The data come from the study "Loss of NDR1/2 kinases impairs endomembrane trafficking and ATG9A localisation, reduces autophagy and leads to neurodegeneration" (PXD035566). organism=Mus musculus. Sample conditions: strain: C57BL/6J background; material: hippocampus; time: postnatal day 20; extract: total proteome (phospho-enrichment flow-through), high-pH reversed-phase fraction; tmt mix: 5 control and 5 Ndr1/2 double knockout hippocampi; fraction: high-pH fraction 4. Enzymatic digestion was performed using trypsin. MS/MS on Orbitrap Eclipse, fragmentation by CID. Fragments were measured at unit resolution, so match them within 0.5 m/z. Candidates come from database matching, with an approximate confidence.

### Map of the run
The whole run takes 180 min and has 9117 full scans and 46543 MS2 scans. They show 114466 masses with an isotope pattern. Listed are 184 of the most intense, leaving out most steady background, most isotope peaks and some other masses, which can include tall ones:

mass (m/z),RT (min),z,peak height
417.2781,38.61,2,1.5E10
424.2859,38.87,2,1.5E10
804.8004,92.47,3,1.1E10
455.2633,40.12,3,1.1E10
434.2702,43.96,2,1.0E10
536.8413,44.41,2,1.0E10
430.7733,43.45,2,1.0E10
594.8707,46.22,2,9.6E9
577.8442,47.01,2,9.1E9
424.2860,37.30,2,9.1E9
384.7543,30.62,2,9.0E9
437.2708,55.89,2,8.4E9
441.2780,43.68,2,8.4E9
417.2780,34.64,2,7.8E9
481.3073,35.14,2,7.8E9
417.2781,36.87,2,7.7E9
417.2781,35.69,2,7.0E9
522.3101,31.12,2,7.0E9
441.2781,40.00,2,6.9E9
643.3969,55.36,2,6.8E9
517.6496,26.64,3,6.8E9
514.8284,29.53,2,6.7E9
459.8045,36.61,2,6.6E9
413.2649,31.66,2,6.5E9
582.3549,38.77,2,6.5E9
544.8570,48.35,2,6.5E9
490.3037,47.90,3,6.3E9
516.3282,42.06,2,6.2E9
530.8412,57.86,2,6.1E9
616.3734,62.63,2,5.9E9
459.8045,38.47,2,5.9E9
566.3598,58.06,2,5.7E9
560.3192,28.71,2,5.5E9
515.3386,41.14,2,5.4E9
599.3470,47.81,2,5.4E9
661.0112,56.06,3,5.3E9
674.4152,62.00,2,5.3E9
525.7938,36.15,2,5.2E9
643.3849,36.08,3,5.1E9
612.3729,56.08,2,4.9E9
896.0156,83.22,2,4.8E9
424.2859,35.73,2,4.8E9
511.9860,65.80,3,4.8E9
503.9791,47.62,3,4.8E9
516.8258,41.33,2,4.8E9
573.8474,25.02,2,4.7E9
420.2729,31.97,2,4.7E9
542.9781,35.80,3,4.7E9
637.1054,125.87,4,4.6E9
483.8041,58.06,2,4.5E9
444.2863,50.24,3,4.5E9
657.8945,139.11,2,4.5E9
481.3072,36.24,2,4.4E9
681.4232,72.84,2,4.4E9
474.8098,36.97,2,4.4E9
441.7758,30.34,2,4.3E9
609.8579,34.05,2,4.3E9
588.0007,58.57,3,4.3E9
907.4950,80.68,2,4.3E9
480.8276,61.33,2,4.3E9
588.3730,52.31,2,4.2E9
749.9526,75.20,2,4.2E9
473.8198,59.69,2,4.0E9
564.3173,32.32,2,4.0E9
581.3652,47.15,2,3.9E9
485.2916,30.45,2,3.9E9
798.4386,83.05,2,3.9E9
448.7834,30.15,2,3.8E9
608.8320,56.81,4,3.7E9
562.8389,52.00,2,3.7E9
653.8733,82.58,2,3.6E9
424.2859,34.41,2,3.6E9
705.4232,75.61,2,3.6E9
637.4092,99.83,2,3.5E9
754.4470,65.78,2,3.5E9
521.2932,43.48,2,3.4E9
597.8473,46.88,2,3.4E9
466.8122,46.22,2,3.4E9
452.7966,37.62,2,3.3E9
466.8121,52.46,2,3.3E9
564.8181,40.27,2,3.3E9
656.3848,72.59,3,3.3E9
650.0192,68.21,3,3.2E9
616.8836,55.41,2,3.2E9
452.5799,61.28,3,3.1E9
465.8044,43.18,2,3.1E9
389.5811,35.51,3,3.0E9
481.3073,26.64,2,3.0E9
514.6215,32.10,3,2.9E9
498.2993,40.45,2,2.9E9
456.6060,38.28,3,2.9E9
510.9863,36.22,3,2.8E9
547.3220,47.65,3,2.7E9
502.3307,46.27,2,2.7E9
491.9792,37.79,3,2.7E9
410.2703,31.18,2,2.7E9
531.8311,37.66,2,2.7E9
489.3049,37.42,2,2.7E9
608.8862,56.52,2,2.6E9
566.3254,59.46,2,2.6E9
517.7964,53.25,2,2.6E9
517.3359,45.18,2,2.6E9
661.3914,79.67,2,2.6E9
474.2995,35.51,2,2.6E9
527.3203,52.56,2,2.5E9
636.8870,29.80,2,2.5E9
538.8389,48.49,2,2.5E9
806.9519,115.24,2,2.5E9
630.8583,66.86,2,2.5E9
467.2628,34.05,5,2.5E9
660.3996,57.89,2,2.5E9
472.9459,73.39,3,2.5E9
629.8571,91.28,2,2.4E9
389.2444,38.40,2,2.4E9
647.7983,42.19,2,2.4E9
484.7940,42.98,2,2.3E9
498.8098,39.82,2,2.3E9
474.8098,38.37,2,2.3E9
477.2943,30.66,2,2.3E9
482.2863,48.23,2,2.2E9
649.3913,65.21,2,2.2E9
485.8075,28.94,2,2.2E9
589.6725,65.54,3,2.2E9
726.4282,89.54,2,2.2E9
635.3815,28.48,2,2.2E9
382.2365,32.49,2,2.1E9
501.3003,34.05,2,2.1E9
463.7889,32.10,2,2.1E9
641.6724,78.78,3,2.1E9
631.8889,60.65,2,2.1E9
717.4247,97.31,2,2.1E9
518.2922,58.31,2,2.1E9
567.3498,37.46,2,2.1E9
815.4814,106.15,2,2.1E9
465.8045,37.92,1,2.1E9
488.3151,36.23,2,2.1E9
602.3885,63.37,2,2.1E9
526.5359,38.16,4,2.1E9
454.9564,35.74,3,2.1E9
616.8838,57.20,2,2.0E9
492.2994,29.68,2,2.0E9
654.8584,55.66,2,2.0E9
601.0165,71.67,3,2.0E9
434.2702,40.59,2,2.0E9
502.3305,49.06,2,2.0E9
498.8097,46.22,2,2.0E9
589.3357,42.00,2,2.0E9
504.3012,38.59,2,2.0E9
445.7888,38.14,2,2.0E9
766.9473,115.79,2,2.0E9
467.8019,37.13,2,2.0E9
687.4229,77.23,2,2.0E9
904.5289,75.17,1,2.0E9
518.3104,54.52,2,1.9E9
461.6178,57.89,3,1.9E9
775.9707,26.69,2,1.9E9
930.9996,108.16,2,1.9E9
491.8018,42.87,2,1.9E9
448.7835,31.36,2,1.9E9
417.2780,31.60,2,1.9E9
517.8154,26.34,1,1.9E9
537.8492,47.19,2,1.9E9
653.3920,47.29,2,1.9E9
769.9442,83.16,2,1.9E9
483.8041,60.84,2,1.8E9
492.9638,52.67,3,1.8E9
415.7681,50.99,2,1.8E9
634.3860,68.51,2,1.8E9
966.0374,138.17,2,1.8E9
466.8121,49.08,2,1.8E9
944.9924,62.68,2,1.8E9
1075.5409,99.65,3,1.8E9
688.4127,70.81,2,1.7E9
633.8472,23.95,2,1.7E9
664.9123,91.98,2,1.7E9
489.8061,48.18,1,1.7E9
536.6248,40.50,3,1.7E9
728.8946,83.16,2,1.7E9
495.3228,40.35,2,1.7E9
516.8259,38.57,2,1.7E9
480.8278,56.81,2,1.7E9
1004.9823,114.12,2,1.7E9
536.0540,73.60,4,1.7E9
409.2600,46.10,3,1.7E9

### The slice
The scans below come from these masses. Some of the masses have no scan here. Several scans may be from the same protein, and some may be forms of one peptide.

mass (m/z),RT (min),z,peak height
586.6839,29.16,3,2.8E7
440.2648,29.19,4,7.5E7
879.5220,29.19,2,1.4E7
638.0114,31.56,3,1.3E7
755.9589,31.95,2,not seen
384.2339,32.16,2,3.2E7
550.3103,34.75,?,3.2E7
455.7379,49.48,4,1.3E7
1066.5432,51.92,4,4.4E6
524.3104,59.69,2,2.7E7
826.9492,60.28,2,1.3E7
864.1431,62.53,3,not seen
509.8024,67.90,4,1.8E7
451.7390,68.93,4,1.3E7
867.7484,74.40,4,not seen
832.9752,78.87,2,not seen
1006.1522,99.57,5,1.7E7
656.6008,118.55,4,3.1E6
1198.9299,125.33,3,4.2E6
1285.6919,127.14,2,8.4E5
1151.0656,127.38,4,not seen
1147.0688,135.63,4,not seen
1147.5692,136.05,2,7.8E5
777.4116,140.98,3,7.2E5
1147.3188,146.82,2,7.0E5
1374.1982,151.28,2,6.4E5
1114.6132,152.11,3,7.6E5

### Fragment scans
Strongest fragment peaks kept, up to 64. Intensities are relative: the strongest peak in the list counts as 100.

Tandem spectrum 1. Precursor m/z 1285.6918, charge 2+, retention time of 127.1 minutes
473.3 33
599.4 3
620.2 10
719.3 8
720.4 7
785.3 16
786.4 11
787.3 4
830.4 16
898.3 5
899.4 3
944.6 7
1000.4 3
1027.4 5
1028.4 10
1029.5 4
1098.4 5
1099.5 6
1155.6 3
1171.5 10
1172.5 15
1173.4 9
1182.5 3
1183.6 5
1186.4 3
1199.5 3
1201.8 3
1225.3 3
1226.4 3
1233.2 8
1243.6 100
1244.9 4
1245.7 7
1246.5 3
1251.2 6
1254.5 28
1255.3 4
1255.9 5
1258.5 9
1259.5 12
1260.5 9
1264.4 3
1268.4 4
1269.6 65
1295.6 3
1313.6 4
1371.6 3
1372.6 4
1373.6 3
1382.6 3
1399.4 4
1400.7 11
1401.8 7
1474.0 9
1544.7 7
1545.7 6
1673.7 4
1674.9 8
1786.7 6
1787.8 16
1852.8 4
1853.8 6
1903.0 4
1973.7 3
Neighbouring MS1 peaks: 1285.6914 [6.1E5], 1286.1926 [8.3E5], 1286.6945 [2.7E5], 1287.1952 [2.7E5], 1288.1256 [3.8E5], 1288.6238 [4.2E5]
Explained peaks: y6 (719.3); y10 (1171.5); y11 (1258.5); y12 (1371.6); b3 (599.4); b5 (785.3); b6 (898.3); b7 (1027.4); b8 (1098.4); b9 (1199.5); y7-NH3 (830.4); b9-NH3 (1182.5); b10-NH3 (1295.6); b11-NH3 (1382.6); b5 M+1 (786.4); b6 M+1 (899.4)
Possible sequences:
#1 (+229.16)-LQQADIEATLSPNLQPLGNYR: 0.90
Source protein: PNMA family member 8B (Pnma8b, G3X9N3)

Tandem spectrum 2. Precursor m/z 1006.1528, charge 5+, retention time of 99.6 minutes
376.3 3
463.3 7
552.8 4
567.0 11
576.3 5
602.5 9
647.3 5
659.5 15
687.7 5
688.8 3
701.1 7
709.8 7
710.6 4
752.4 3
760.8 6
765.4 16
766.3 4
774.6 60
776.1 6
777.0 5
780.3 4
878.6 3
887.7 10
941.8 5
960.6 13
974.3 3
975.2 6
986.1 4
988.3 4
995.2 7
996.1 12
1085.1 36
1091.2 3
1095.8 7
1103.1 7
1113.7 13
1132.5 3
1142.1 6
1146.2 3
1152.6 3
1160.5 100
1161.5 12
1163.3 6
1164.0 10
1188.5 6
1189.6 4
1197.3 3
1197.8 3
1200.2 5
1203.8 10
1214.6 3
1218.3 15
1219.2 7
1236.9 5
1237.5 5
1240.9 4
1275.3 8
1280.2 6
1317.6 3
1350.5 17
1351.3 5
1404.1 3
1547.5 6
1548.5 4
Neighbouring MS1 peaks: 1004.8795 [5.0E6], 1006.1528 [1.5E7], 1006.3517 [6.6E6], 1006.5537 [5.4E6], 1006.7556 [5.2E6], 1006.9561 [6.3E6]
Explained peaks: y1 (376.3); y2 (463.3); y3 (576.3); y4 (647.3); y9 (1188.5); y21++ (1350.5); y24+++ (1085.1); y26+++ (1160.5); y29+++ (1275.3); b6++ (567.0); b7 (1203.8); b7++ (602.5); b10++ (774.6); b12++ (887.7); b15++ (1164.0); b23++ (1547.5); b10-H2O++ (765.4); b8++ or y10++ (659.5); y9 M+1 (1189.6)
Possible sequences:
#1 (+229.16)-K(+229.16)TEVSEANTEPEPVK(+229.16)PEGLVVN(+0.98)GK(+229.16)EEEPSVEEALSK(+229.16) picked at isotope +1: 0.85
Source protein: Beta-adducin (Add2, Q9QYB8)

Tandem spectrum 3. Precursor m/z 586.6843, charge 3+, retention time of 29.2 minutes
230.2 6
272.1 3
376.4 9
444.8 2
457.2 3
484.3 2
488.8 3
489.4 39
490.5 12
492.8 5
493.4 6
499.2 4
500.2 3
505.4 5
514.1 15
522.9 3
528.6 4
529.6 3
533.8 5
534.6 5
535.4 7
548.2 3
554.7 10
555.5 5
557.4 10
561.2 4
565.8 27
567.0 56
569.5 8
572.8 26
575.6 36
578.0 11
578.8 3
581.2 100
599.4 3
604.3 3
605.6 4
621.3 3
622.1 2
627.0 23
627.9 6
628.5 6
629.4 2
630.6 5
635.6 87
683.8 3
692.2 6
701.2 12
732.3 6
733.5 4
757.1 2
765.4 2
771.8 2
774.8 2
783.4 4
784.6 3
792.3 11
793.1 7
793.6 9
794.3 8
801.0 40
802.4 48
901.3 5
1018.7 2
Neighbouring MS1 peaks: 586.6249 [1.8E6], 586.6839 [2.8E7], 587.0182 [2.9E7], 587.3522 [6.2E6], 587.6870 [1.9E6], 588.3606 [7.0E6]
Explained peaks: y1 (376.4); y2 (489.4); y3 (604.3); y4 (732.3); y5++ (444.8); y7++ (565.8); y8++ (630.6); b3 (628.5); b6++ (514.1); b7++ (578.0); b8++ (635.6); y2 M+1 (490.5); b3 M+1 (629.4); y4 M+1 (733.5)
Possible sequences:
#1 (+229.16)-IREQNRQDIK(+229.16): 0.99
Source protein: Beta-adducin (Add2, Q9QYB8)

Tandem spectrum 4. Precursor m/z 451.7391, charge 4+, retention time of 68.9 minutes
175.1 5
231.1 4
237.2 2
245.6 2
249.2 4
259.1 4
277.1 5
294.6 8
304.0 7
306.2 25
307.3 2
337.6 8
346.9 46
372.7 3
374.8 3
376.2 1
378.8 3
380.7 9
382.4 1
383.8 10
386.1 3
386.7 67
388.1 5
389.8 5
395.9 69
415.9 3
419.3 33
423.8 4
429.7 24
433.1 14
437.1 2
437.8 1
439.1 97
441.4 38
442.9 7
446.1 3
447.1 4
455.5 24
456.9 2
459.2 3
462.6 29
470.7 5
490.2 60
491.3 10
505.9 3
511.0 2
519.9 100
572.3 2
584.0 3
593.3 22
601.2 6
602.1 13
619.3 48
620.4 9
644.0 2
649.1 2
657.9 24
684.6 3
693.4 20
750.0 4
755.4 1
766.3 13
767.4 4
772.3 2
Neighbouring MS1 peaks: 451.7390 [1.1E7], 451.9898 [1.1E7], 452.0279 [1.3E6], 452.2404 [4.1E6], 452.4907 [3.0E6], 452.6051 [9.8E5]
Explained peaks: y1 (175.1); y2 (306.2); y3 (419.3); y4 (490.2); y5 (619.3); y6 (766.3); y6++ (383.8); b5++ (386.7); b6++ (455.5); b7++ (519.9); b7+++ (346.9); b8++ (593.3); b8+++ (395.9); b10++ (693.4); b10+++ (462.6); b11++ (750.0); y4 M+1 (491.3); y5 M+1 (620.4); y6 M+1 (767.4)
Possible sequences:
#1 (+229.16)-SRLGEHEFEALMR: 0.99
Source protein: Beta-adducin (Add2, Q9QYB8)

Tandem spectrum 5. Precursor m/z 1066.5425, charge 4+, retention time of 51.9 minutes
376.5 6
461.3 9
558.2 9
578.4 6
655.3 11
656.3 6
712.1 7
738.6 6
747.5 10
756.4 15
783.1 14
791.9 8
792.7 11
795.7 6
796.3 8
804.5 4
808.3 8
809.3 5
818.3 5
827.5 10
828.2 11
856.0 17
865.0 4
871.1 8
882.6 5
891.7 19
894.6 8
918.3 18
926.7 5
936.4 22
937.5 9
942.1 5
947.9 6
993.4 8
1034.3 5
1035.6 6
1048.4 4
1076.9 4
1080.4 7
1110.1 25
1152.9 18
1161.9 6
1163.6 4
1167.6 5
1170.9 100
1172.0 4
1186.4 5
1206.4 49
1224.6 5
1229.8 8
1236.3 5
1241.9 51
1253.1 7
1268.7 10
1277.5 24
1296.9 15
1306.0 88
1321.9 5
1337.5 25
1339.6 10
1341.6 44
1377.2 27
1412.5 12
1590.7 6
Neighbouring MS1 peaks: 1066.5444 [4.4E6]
Explained peaks: nothing assigned
Possible sequences: unknown

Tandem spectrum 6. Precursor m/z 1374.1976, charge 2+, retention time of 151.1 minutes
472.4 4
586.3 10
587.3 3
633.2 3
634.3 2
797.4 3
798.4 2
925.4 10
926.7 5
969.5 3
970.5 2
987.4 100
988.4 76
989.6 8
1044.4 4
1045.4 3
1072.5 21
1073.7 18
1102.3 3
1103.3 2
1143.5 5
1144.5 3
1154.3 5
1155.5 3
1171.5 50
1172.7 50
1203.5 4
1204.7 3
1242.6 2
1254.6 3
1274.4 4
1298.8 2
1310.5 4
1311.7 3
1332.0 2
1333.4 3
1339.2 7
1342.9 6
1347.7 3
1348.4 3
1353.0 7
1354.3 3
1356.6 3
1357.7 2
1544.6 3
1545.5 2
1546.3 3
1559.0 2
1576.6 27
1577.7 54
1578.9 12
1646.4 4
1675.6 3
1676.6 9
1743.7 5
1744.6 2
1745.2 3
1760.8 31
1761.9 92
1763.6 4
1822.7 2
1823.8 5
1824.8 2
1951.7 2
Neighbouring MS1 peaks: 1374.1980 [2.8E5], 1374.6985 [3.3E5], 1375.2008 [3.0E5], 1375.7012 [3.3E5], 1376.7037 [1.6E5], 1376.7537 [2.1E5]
Explained peaks: y5 (633.2); y8 (987.4); y9 (1102.3); y10 (1203.5); y13 (1576.6); y15 (1822.7); b3 (586.3); b5 (797.4); b6 (925.4); b7 (1072.5); b8 (1171.5); b11 (1544.6); b13 (1760.8); y8-H2O (969.5); b13-NH3 (1743.7); a8 (1143.5); b3 M+1 (587.3); b5 M+1 (798.4); y8 M+1 (988.4); b7 M+1 (1073.7); y10 M+1 (1204.7); b11 M+1 (1545.5); b13-NH3 M+1 (1744.6)
Possible sequences:
#1 (+229.16)-IENPNQFVPLYTDPQEVLDMR: 0.99
Source protein: Beta-adducin (Add2, Q9QYB8)

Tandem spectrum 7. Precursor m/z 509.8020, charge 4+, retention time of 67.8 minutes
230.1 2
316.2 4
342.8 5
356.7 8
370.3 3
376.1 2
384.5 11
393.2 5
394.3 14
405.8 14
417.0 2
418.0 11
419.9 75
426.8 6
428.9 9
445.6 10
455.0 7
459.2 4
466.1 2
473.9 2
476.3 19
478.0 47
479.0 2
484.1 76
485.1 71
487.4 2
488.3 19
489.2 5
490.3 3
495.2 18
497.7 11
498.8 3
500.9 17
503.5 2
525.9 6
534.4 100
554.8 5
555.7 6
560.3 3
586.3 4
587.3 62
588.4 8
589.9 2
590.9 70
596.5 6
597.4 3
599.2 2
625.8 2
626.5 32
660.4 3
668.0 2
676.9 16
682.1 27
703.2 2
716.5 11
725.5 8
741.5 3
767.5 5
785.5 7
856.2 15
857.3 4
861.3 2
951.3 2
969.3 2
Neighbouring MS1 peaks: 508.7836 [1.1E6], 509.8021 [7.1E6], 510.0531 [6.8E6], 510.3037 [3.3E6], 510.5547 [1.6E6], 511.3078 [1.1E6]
Explained peaks: y1 (376.1); y3++ (316.2); y7++ (534.4); y7+++ (356.7); y8++ (590.9); y8+++ (394.3); y9++ (626.5); y9+++ (418.0); y10++ (676.9); y11++ (725.5); y11+++ (484.1); b2 (488.3); b3 (587.3); b5 (785.5); b6 (856.2); b6++ (428.9); b7 (969.3); y11-H2O++ (716.5); b7-H2O++ (476.3); b2 M+1 (489.2); b3 M+1 (588.4); b6 M+1 (857.3)
Possible sequences:
#1 (+229.16)-EEVPTALVEAHVRK(+229.16): 0.99
Source protein: SWI/SNF complex subunit SMARCC2 (Smarcc2, Q6PDG5)

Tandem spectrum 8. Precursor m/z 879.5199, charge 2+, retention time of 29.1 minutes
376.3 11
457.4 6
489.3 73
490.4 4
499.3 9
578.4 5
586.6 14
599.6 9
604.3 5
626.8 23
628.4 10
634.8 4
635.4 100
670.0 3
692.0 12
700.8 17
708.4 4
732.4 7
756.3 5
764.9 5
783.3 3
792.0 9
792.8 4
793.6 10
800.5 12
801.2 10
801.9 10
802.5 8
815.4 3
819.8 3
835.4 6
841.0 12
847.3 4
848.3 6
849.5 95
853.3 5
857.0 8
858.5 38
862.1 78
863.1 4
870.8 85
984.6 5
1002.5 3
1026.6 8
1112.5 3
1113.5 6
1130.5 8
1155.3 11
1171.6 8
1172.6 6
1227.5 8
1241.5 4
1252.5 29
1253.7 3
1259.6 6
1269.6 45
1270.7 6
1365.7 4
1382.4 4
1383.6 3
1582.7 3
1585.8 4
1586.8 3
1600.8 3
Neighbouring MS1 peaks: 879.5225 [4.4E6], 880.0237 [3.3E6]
The same neutral mass as scan 3, at another charge and at about the same time. Recurring here: that scan's b3, b8++, y1, y2, y3 and y4.
Explained peaks: y1 (376.3); y2 (489.3); y3 (604.3); y4 (732.4); y6 (1002.5); y7 (1130.5); y8 (1259.6); y9++ (708.4); b2 (499.3); b3 (628.4); b6 (1026.6); b8 (1269.6); b8++ (635.4); b9++ (692.0); y6-H2O (984.6); y7-H2O (1112.5); y7-NH3 (1113.5); b9-NH3 (1365.7); prec-H2O++ (870.8); y2 M+1 (490.4); b8 M+1 (1270.7)
Possible sequences:
#1 (+229.16)-IREQNRQDIK(+229.16): 0.99
Source protein: Beta-adducin (Add2, Q9QYB8)

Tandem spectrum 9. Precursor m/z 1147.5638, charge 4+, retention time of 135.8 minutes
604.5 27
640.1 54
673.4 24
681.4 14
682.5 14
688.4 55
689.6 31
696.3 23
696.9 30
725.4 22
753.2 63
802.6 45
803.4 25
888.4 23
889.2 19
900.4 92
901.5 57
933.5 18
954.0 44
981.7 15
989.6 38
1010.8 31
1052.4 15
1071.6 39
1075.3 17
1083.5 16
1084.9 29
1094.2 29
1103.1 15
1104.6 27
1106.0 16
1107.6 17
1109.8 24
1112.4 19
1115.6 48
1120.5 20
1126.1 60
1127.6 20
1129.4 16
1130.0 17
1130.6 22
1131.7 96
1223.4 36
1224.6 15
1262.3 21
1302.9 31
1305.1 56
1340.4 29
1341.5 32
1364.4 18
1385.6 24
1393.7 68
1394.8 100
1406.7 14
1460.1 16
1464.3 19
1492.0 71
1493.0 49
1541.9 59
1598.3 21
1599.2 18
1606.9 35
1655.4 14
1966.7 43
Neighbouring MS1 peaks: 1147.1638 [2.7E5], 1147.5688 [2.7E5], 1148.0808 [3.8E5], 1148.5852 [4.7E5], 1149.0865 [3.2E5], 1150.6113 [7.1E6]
Explained peaks: y7 (1115.6); y16++ (1084.9); y18++ (1223.4); y19++ (1305.1); y23++ (1492.0); y24++ (1541.9); y25++ (1598.3); y27+++ (1127.6); b4 (673.4); b9++ (604.5); b10++ (640.1); b11++ (696.3); b12++ (753.2); b13++ (802.6); b17++ (989.6); b22++ (1341.5)
Possible sequences:
#1 (+229.16)-C(+57.02)GLLPVSHNALLVGDMAYYDFN(+0.98)GEM(+15.99)EQEADRINLQK(+229.16) picked at isotope +1: 0.85
Source protein: Beta-adducin (Add2, Q9QYB8)

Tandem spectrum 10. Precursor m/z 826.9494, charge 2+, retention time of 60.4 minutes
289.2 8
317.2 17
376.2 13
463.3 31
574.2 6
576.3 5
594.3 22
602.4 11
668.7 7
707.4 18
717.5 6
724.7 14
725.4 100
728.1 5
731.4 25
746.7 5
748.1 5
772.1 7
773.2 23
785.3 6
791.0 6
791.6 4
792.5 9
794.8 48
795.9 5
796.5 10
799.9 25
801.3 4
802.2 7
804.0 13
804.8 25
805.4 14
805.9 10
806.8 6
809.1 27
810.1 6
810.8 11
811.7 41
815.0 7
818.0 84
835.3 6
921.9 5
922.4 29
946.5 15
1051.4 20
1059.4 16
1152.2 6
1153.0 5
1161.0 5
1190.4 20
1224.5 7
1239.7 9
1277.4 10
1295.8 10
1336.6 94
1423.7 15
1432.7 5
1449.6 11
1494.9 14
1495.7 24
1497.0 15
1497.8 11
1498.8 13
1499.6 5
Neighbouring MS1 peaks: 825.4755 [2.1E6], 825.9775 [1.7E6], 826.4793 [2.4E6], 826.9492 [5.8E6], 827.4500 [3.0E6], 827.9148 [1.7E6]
Explained peaks: y1 (376.2); y2 (463.3); y3 (594.3); y4 (707.4); y5 (835.3); y6 (922.4); y7 (1051.4); y9 (1239.7); y10 (1336.6); b1 (317.2); b4 (602.4); b5 (731.4); b7 (946.5); b8 (1059.4); b9 (1190.4); b10 (1277.4); y3-H2O (576.3); a1 (289.2); a4 (574.2); prec-H2O++ (818.0)
Possible sequences:
#1 (+229.16)-SPSTESQLMSK(+229.16): 0.99
Source protein: Beta-adducin (Add2, Q9QYB8)

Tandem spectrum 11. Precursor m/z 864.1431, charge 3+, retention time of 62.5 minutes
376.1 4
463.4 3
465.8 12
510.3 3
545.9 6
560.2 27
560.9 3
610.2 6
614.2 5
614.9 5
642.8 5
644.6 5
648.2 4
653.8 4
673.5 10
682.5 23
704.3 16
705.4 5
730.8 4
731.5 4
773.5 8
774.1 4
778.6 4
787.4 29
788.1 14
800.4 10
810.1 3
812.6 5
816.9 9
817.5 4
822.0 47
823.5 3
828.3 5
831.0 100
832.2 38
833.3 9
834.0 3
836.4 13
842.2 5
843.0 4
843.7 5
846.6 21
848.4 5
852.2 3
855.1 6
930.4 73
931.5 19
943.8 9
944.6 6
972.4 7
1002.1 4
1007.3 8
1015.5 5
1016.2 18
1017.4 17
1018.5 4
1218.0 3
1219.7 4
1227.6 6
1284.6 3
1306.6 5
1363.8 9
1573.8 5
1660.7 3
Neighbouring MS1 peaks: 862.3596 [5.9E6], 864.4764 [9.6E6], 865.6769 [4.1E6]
Explained peaks: y1 (376.1); y2 (463.4); y3 (560.2); y5 (704.3); y7 (930.4); y7++ (465.8); y10 (1227.6); y10++ (614.2); y11 (1284.6); y11++ (642.8); b5++ (510.3); b7 (1219.7); b7++ (610.2); b8 (1306.6); b8++ (653.8); b9 (1363.8); b9++ (682.5); b10++ (730.8); b11 (1573.8); b11++ (787.4); b12 (1660.7); b12++ (831.0); b14++ (943.8); b15++ (972.4); b16++ (1016.2); b9-H2O++ (673.5); b12-H2O++ (822.0); y5 M+1 (705.4); y7 M+1 (931.5)
Possible sequences:
#1 (+229.16)-DK(+229.16)TESVTSGPLSPEGSPSK(+229.16): 0.99
Source protein: Beta-adducin (Add2, Q9QYB8)

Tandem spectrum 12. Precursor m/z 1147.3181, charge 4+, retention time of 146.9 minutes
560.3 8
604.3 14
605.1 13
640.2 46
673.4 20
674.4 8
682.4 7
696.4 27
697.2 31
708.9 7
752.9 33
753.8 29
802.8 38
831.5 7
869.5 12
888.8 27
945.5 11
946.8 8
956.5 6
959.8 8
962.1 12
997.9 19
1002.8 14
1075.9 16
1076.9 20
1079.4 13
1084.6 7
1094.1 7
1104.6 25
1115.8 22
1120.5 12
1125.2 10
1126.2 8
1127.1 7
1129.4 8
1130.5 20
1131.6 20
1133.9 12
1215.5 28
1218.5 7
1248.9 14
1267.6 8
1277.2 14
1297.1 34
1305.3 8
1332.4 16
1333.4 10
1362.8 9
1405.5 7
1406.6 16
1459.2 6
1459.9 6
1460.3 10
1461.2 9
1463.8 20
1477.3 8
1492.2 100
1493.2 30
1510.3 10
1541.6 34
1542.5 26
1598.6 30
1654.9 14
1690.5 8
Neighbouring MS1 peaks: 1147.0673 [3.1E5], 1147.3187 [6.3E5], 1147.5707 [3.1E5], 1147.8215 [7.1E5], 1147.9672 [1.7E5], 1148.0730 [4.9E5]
Explained peaks: y7 (1115.8); y14++ (945.5); y18++ (1215.5); y19++ (1297.1); y21++ (1406.6); y22++ (1463.8); y23++ (1492.2); y24++ (1541.6); y25++ (1598.6); y26++ (1654.9); y27++ (1690.5); b3 (560.3); b4 (673.4); b6 (869.5); b7 (956.5); b9++ (604.3); b10++ (640.2); b11++ (696.4); b12++ (752.9); b13++ (802.8); b16++ (962.1); b17++ (997.9); b18++ (1079.4); b20++ (1218.5); b15++ or y20+++ (888.8); b4 M+1 (674.4)
Possible sequences:
#1 (+229.16)-C(+57.02)GLLPVSHNALLVGDM(+15.99)AYYDFN(+0.98)GEMEQEADRINLQK(+229.16): 0.50
#2 (+229.16)-C(+57.02)GLLPVSHNALLVGDM(+15.99)AYYDFNGEMEQEADRINLQK(+229.16) picked at isotope +1: 0.20
Source protein: Beta-adducin (Add2, Q9QYB8), if the peptide is right

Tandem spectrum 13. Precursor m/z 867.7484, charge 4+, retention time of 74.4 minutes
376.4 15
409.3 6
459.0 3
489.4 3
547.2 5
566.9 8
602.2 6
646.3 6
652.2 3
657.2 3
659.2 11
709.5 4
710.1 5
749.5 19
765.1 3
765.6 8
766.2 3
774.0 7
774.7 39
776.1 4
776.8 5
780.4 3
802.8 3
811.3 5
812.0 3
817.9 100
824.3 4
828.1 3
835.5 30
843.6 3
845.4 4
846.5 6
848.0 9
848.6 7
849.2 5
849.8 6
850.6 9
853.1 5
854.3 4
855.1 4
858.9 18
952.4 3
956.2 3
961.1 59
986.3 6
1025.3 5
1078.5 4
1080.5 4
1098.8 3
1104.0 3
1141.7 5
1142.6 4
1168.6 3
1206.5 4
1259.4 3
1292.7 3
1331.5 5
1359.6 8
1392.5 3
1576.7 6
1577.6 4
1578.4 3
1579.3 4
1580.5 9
Explained peaks: y1 (376.4); y6 (858.9); y9 (1141.7); y12++ (848.0); y14++ (961.1); b3 (817.9); b8++ (659.2); b10++ (774.7); y9 M+1 (1142.6)
Possible sequences:
#1 (+229.16)-K(+229.16)TEVSEANTEPEPVK(+229.16)PEGLVVNGK(+229.16): 0.99
Source protein: Beta-adducin (Add2, Q9QYB8)

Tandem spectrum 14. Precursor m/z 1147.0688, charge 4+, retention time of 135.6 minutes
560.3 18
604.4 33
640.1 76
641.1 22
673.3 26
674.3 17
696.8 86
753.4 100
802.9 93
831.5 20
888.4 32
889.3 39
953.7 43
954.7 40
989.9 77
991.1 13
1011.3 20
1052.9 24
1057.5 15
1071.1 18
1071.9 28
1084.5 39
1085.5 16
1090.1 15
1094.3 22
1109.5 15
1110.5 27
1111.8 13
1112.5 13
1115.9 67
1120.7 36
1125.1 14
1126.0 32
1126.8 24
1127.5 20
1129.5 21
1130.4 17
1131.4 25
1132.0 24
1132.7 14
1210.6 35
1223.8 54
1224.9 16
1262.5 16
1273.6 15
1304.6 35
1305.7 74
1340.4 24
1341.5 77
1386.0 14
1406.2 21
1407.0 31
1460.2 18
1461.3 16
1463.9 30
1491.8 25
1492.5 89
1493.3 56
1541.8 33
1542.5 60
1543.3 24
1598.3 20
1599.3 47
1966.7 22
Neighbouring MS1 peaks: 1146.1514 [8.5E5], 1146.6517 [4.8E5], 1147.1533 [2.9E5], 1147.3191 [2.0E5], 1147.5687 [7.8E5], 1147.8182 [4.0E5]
Explained peaks: y7 (1115.9); y14++ (953.7); y19++ (1304.6); y20++ (1340.4); y23++ (1491.8); b3 (560.3); b4 (673.3); b9++ (604.4); b10++ (640.1); b11++ (696.8); b13++ (802.9); b15++ (888.4); b17++ (989.9); b18++ (1071.1); b20++ or y29+++ (1210.6)
Possible sequences:
#1 (+229.16)-C(+57.02)GLLPVSHNALLVGDMAYYDFNGEM(+15.99)EQEADRINLQK(+229.16): 0.90
Source protein: Beta-adducin (Add2, Q9QYB8)

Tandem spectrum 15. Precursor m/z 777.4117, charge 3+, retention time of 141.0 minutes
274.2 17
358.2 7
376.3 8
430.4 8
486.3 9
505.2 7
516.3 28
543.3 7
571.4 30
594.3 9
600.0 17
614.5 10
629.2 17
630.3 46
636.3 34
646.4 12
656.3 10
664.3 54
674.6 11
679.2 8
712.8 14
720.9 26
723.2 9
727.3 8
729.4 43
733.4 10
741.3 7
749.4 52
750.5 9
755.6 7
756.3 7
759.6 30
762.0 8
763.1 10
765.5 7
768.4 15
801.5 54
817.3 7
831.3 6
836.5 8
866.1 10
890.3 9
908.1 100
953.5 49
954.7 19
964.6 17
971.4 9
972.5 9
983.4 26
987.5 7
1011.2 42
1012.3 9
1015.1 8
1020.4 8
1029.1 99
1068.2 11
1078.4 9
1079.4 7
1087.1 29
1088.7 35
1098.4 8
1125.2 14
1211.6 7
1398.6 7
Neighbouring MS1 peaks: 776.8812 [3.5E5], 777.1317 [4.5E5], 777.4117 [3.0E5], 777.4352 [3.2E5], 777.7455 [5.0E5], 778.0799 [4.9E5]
Explained peaks: y2 (274.2); y4 (516.3); y7 (890.3); y13++ (801.5); y14++ (866.1); b1 (358.2); b4 (729.4); b7++ (543.3); b8++ (600.0); b9++ (656.3); b10++ (720.9); b13++ (908.1); b14++ (964.6); b15++ (1029.1); b16++ (1078.4)
Possible sequences:
#1 (+229.16)-QLEEARELLEQMDLEVR: 0.99
Source protein: Vesicle transport through interaction with t-SNAREs homolog 1A (Vti1a, O89116)

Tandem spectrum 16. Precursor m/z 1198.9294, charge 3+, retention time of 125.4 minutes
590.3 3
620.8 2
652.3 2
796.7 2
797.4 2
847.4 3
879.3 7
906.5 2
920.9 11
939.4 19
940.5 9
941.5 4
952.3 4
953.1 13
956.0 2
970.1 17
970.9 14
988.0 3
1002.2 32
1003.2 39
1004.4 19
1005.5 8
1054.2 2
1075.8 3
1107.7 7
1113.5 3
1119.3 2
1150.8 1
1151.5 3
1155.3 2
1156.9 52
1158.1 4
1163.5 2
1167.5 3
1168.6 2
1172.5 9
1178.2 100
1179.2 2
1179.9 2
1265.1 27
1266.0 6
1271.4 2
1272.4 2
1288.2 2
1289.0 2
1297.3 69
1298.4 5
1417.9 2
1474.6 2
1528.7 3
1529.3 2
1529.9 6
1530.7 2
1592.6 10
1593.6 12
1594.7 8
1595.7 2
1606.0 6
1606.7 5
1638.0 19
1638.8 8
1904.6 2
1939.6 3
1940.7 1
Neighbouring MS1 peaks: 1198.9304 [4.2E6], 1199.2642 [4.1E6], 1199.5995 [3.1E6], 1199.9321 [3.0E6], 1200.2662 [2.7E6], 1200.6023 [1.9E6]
Explained peaks: y7 (906.5); y8 (1003.2); y13 (1592.6); b11 (1417.9); b14++ (879.3); b16++ (1002.2); y8 M+1 (1004.4); y13 M+1 (1593.6)
Possible sequences:
#1 (+229.16)-SSSGM(+15.99)PIRIENPNQFVPLYTDPQEVLDM(+15.99)R: 0.90
Source protein: Beta-adducin (Add2, Q9QYB8)

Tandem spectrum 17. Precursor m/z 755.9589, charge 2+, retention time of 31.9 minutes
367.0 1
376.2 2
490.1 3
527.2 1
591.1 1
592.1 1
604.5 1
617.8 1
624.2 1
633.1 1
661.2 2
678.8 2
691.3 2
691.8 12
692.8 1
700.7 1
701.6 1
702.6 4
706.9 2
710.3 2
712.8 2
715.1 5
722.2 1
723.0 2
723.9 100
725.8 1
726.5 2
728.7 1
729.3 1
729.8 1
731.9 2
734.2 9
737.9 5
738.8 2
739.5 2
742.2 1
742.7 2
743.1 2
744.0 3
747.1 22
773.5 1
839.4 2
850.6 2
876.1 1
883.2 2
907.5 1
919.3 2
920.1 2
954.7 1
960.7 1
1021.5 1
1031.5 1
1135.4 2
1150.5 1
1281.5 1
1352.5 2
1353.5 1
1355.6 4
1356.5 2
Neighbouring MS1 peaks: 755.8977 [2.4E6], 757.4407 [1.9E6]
Explained peaks: y1 (376.2); y3 (661.2); b6 (850.6); prec-H2O++ (747.1)
Possible sequences:
#1 (+229.16)-HLAAVEERK(+229.16): 0.90
Source protein: SWI/SNF complex subunit SMARCC2 (Smarcc2, Q6PDG5) (or a close relative)

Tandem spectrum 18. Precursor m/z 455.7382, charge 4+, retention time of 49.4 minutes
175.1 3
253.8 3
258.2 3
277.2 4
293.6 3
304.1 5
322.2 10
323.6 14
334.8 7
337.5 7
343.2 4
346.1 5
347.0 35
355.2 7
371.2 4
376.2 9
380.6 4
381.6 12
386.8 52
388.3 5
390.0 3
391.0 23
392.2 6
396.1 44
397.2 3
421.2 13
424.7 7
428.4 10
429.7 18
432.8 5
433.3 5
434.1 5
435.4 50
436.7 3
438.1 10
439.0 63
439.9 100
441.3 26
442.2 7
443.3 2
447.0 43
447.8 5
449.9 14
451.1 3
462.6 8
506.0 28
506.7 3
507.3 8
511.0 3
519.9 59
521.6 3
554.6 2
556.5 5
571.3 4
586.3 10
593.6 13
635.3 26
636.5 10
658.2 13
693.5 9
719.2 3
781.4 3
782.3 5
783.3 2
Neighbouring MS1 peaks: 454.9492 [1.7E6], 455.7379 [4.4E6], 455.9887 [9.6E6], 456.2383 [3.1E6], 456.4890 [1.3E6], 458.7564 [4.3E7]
Against scan 4, this peptide measures about 16.00 Da heavier. The peaks in common include scan 4's b5++, b7++, b7+++, b8++, b8+++, b10++ and y1. Shifted by that mass: scan 4's y2 to 322.2, y3 to 435.4, y4 to 506.0, y5 to 635.3, y6 to 782.3.
Explained peaks: y1 (175.1); y2 (322.2); y3 (435.4); y4 (506.0); y5 (635.3); y6 (782.3); b3 (586.3); b5++ (386.8); b7++ (519.9); b7+++ (347.0); b8++ (593.6); b8+++ (396.1); b9++ (658.2); b9+++ (439.0); b10++ (693.5); y5 M+1 (636.5); y6 M+1 (783.3)
Possible sequences:
#1 (+229.16)-SRLGEHEFEALM(+15.99)R: 0.99
Source protein: Beta-adducin (Add2, Q9QYB8)

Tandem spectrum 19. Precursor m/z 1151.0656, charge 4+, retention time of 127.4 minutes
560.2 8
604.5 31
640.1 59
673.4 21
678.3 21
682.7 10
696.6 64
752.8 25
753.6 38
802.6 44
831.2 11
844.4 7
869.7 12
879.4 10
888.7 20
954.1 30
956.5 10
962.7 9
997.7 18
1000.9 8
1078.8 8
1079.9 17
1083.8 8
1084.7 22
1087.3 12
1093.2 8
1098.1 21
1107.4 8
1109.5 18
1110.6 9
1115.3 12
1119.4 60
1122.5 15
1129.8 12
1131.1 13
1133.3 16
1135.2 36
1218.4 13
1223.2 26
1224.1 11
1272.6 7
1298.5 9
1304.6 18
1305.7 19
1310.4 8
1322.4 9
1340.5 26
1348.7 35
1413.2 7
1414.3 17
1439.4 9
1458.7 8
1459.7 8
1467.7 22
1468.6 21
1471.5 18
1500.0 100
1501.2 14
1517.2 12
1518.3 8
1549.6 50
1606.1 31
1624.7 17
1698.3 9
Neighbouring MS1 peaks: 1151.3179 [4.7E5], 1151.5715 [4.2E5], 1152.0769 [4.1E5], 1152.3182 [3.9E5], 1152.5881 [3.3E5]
Against scan 14, the neutral mass is about 15.99 Da heavier. Recurring here: that scan's b3, b4, b9++, b10++, b11++, b13++, b15++ and y19++. Moved by the same mass, divided by the ion's charge: that scan's b17++ to 997.7, y23++ to 1500.0.
Explained peaks: y5 (844.4); y18++ (1223.2); y19++ (1304.6); y22++ (1471.5); y23++ (1500.0); y24++ (1549.6); y25++ (1606.1); y27++ (1698.3); y32+++ (1310.4); b3 (560.2); b4 (673.4); b7 (956.5); b9++ (604.5); b10++ (640.1); b11++ (696.6); b13++ (802.6); b14++ (831.2); b15++ (888.7); b17++ (997.7); b20++ (1218.4); b22++ (1348.7)
Possible sequences:
#1 (+229.16)-C(+57.02)GLLPVSHNALLVGDM(+15.99)AYYDFNGEM(+15.99)EQEADRINLQK(+229.16): 0.99
Source protein: Beta-adducin (Add2, Q9QYB8)

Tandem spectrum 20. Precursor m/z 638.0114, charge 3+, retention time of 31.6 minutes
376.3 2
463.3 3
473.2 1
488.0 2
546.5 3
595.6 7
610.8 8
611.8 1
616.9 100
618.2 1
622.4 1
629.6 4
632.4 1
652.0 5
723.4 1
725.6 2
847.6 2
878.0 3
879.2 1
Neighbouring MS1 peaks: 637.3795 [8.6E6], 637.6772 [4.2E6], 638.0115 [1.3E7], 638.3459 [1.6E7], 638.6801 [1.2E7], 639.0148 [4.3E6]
Explained peaks: y2 (463.3); y4 (723.4); b9++ (595.6); b10++ (652.0); b11++ (725.6)
Possible sequences:
#1 (+229.16)-SRSPSTESQLM(+15.99)SK(+229.16): 0.99
Source protein: Beta-adducin (Add2, Q9QYB8)

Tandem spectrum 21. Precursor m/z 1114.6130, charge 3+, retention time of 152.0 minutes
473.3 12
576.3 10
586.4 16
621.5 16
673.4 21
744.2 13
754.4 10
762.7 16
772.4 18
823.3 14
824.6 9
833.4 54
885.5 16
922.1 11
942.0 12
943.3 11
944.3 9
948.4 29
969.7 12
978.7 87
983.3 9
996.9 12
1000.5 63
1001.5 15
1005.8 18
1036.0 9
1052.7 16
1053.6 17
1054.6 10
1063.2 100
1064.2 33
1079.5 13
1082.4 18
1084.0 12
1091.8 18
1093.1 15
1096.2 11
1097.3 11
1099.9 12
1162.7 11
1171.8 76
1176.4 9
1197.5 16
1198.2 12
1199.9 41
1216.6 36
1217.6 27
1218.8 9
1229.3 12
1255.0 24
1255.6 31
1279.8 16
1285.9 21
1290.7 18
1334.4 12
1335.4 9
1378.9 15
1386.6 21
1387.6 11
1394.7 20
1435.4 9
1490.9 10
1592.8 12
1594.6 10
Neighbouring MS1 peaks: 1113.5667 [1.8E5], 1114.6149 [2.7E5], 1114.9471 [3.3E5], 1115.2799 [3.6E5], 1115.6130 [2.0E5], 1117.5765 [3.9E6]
Explained peaks: y4 (621.5); y6 (833.4); y7 (948.4); y8 (1063.2); y14++ (823.3); y16++ (922.1); y17++ (978.7); y18++ (1036.0); y21++ (1171.8); y22++ (1229.3); y23++ (1285.9); y25++ (1378.9); y26++ (1435.4); b2 (473.3); b3 (586.4); b4 (673.4); b5 (772.4); b6 (885.5); b7 (1000.5); b11 (1386.6); b18++ (1005.8); b19++ (1084.0); b21++ (1197.5); b22++ (1255.6); b5-H2O (754.4); b7 M+1 (1001.5); y8 M+1 (1064.2); b11 M+1 (1387.6)
Possible sequences:
#1 (+229.16)-DQLSVLDN(+0.98)GVDIVVGTPGRLDDLVSTGK(+229.16): 0.95
Source protein: ATP-dependent RNA helicase DDX1 (Ddx1, Q91VR5)

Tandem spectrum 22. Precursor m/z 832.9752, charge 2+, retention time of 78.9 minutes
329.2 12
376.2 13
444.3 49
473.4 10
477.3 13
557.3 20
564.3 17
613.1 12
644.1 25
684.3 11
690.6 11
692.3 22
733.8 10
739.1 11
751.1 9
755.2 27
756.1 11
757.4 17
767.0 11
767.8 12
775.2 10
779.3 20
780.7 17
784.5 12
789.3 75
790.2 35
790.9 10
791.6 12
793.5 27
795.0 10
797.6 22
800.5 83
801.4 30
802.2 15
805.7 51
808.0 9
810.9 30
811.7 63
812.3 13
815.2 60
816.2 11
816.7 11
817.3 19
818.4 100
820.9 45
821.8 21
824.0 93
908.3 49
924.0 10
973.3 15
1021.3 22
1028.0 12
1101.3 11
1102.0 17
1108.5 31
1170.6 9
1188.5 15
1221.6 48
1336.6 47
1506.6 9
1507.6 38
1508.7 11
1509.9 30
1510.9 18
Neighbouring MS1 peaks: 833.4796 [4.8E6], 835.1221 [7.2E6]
Explained peaks: y1 (376.2); y2 (477.3); y3 (564.3); y4 (692.3); y6 (908.3); y7 (1021.3); y8 (1108.5); y9 (1221.6); y10 (1336.6); b1 (329.2); b2 (444.3); b3 (557.3); b4 (644.1); b5 (757.4); b7 (973.3); b9 (1188.5); b9-H2O (1170.6); prec-H2O++ (824.0)
Possible sequences:
#1 (+229.16)-VDLSISEQSTK(+229.16): 0.99
Source protein: Protein FAM81A (Fam81a, Q3UXZ6)

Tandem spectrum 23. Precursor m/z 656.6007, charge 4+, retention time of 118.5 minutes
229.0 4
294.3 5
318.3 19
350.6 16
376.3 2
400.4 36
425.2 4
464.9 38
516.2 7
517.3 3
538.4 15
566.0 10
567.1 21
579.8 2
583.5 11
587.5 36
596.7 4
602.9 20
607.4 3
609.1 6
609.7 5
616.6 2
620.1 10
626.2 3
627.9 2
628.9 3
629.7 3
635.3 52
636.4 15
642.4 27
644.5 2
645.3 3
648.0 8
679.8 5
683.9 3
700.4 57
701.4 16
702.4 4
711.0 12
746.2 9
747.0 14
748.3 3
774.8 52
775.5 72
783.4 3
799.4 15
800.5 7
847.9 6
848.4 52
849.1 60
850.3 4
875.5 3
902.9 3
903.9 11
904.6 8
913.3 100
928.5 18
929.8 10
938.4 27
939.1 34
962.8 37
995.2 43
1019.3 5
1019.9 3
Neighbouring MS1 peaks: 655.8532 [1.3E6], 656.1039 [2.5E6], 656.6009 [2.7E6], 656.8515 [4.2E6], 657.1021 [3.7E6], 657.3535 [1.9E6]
Explained peaks: y3 (425.2); y4 (538.4); y5 (635.3); y5++ (318.3); y10++ (579.8); y12++ (711.0); y13++ (746.2); y14++ (774.8); y15++ (848.4); y15+++ (566.0); y16++ (913.3); y17++ (962.8); y18++ (1019.3); b3 (516.2); b4 (587.5); b5 (700.4); b6 (799.4); b6++ (400.4); b7 (928.5); b7++ (464.9); b9++ (567.1); b15++ (902.9); b16++ (938.4); b17++ (995.2); b16-H2O++ or b16-NH3++ (929.8); b3 M+1 (517.3); y5 M+1 (636.4); b5 M+1 (701.4); b6 M+1 (800.5)
Possible sequences:
#1 (+229.16)-SQAALVEFGADFDHSAIPIHIR: 0.99
Source protein: PNMA family member 8B (Pnma8b, G3X9N3)

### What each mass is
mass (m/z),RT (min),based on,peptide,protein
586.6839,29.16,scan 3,(+229.16)-IREQNRQDIK(+229.16),Add2
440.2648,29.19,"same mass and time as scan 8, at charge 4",(+229.16)-IREQNRQDIK(+229.16),Add2
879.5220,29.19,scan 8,(+229.16)-IREQNRQDIK(+229.16),Add2
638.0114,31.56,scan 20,(+229.16)-SRSPSTESQLM(+15.99)SK(+229.16),Add2
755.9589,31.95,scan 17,(+229.16)-HLAAVEERK(+229.16),Smarcc2 (or a close relative)
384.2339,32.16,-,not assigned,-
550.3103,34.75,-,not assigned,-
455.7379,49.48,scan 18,(+229.16)-SRLGEHEFEALM(+15.99)R,Add2
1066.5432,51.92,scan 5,not assigned,-
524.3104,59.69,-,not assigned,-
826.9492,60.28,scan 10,(+229.16)-SPSTESQLMSK(+229.16),Add2
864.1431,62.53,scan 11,(+229.16)-DK(+229.16)TESVTSGPLSPEGSPSK(+229.16),Add2
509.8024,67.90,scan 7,(+229.16)-EEVPTALVEAHVRK(+229.16),Smarcc2
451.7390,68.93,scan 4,(+229.16)-SRLGEHEFEALMR,Add2
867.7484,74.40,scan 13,(+229.16)-K(+229.16)TEVSEANTEPEPVK(+229.16)PEGLVVNGK(+229.16),Add2
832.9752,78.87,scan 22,(+229.16)-VDLSISEQSTK(+229.16),Fam81a
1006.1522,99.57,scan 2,(+229.16)-K(+229.16)TEVSEANTEPEPVK(+229.16)PEGLVVN(+0.98)GK(+229.16)EEEPSVEEALSK(+229.16) picked at isotope +1,Add2
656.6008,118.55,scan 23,(+229.16)-SQAALVEFGADFDHSAIPIHIR,Pnma8b
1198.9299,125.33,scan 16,(+229.16)-SSSGM(+15.99)PIRIENPNQFVPLYTDPQEVLDM(+15.99)R,Add2
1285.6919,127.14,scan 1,(+229.16)-LQQADIEATLSPNLQPLGNYR,Pnma8b
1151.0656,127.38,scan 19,(+229.16)-C(+57.02)GLLPVSHNALLVGDM(+15.99)AYYDFNGEM(+15.99)EQEADRINLQK(+229.16),Add2
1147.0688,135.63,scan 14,(+229.16)-C(+57.02)GLLPVSHNALLVGDMAYYDFNGEM(+15.99)EQEADRINLQK(+229.16),Add2
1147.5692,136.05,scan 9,(+229.16)-C(+57.02)GLLPVSHNALLVGDMAYYDFN(+0.98)GEM(+15.99)EQEADRINLQK(+229.16) picked at isotope +1,Add2
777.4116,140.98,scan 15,(+229.16)-QLEEARELLEQMDLEVR,Vti1a
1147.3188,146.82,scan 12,(+229.16)-C(+57.02)GLLPVSHNALLVGDM(+15.99)AYYDFN(+0.98)GEMEQEADRINLQK(+229.16) (only a guess),"Add2, if the peptide is right"
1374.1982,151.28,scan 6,(+229.16)-IENPNQFVPLYTDPQEVLDMR,Add2
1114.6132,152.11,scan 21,(+229.16)-DQLSVLDN(+0.98)GVDIVVGTPGRLDDLVSTGK(+229.16),Ddx1

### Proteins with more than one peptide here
- Scans 1 and 23: 2 peptides of PNMA family member 8B (Pnma8b, G3X9N3). These scans cover residues 30-50 and 62-83 of its 661 residues.
- Scans 2, 3, 4, 6, 8, 9, 10, 11, 13, 14, 16, 18, 19 and 20: 10 peptides of Beta-adducin (Add2, Q9QYB8). These scans cover residues 241-276, 358-370, 471-499, 502-511, 528-540, 628-663 and 681-699 of its 725 residues. Scan 12 may belong here too.
- Scans 7 and 17: 2 peptides of SWI/SNF complex subunit SMARCC2 (Smarcc2, Q6PDG5). These scans cover residues 705-718 and 875-883 of its 1213 residues. 1 of the peptides could also come from a close relative.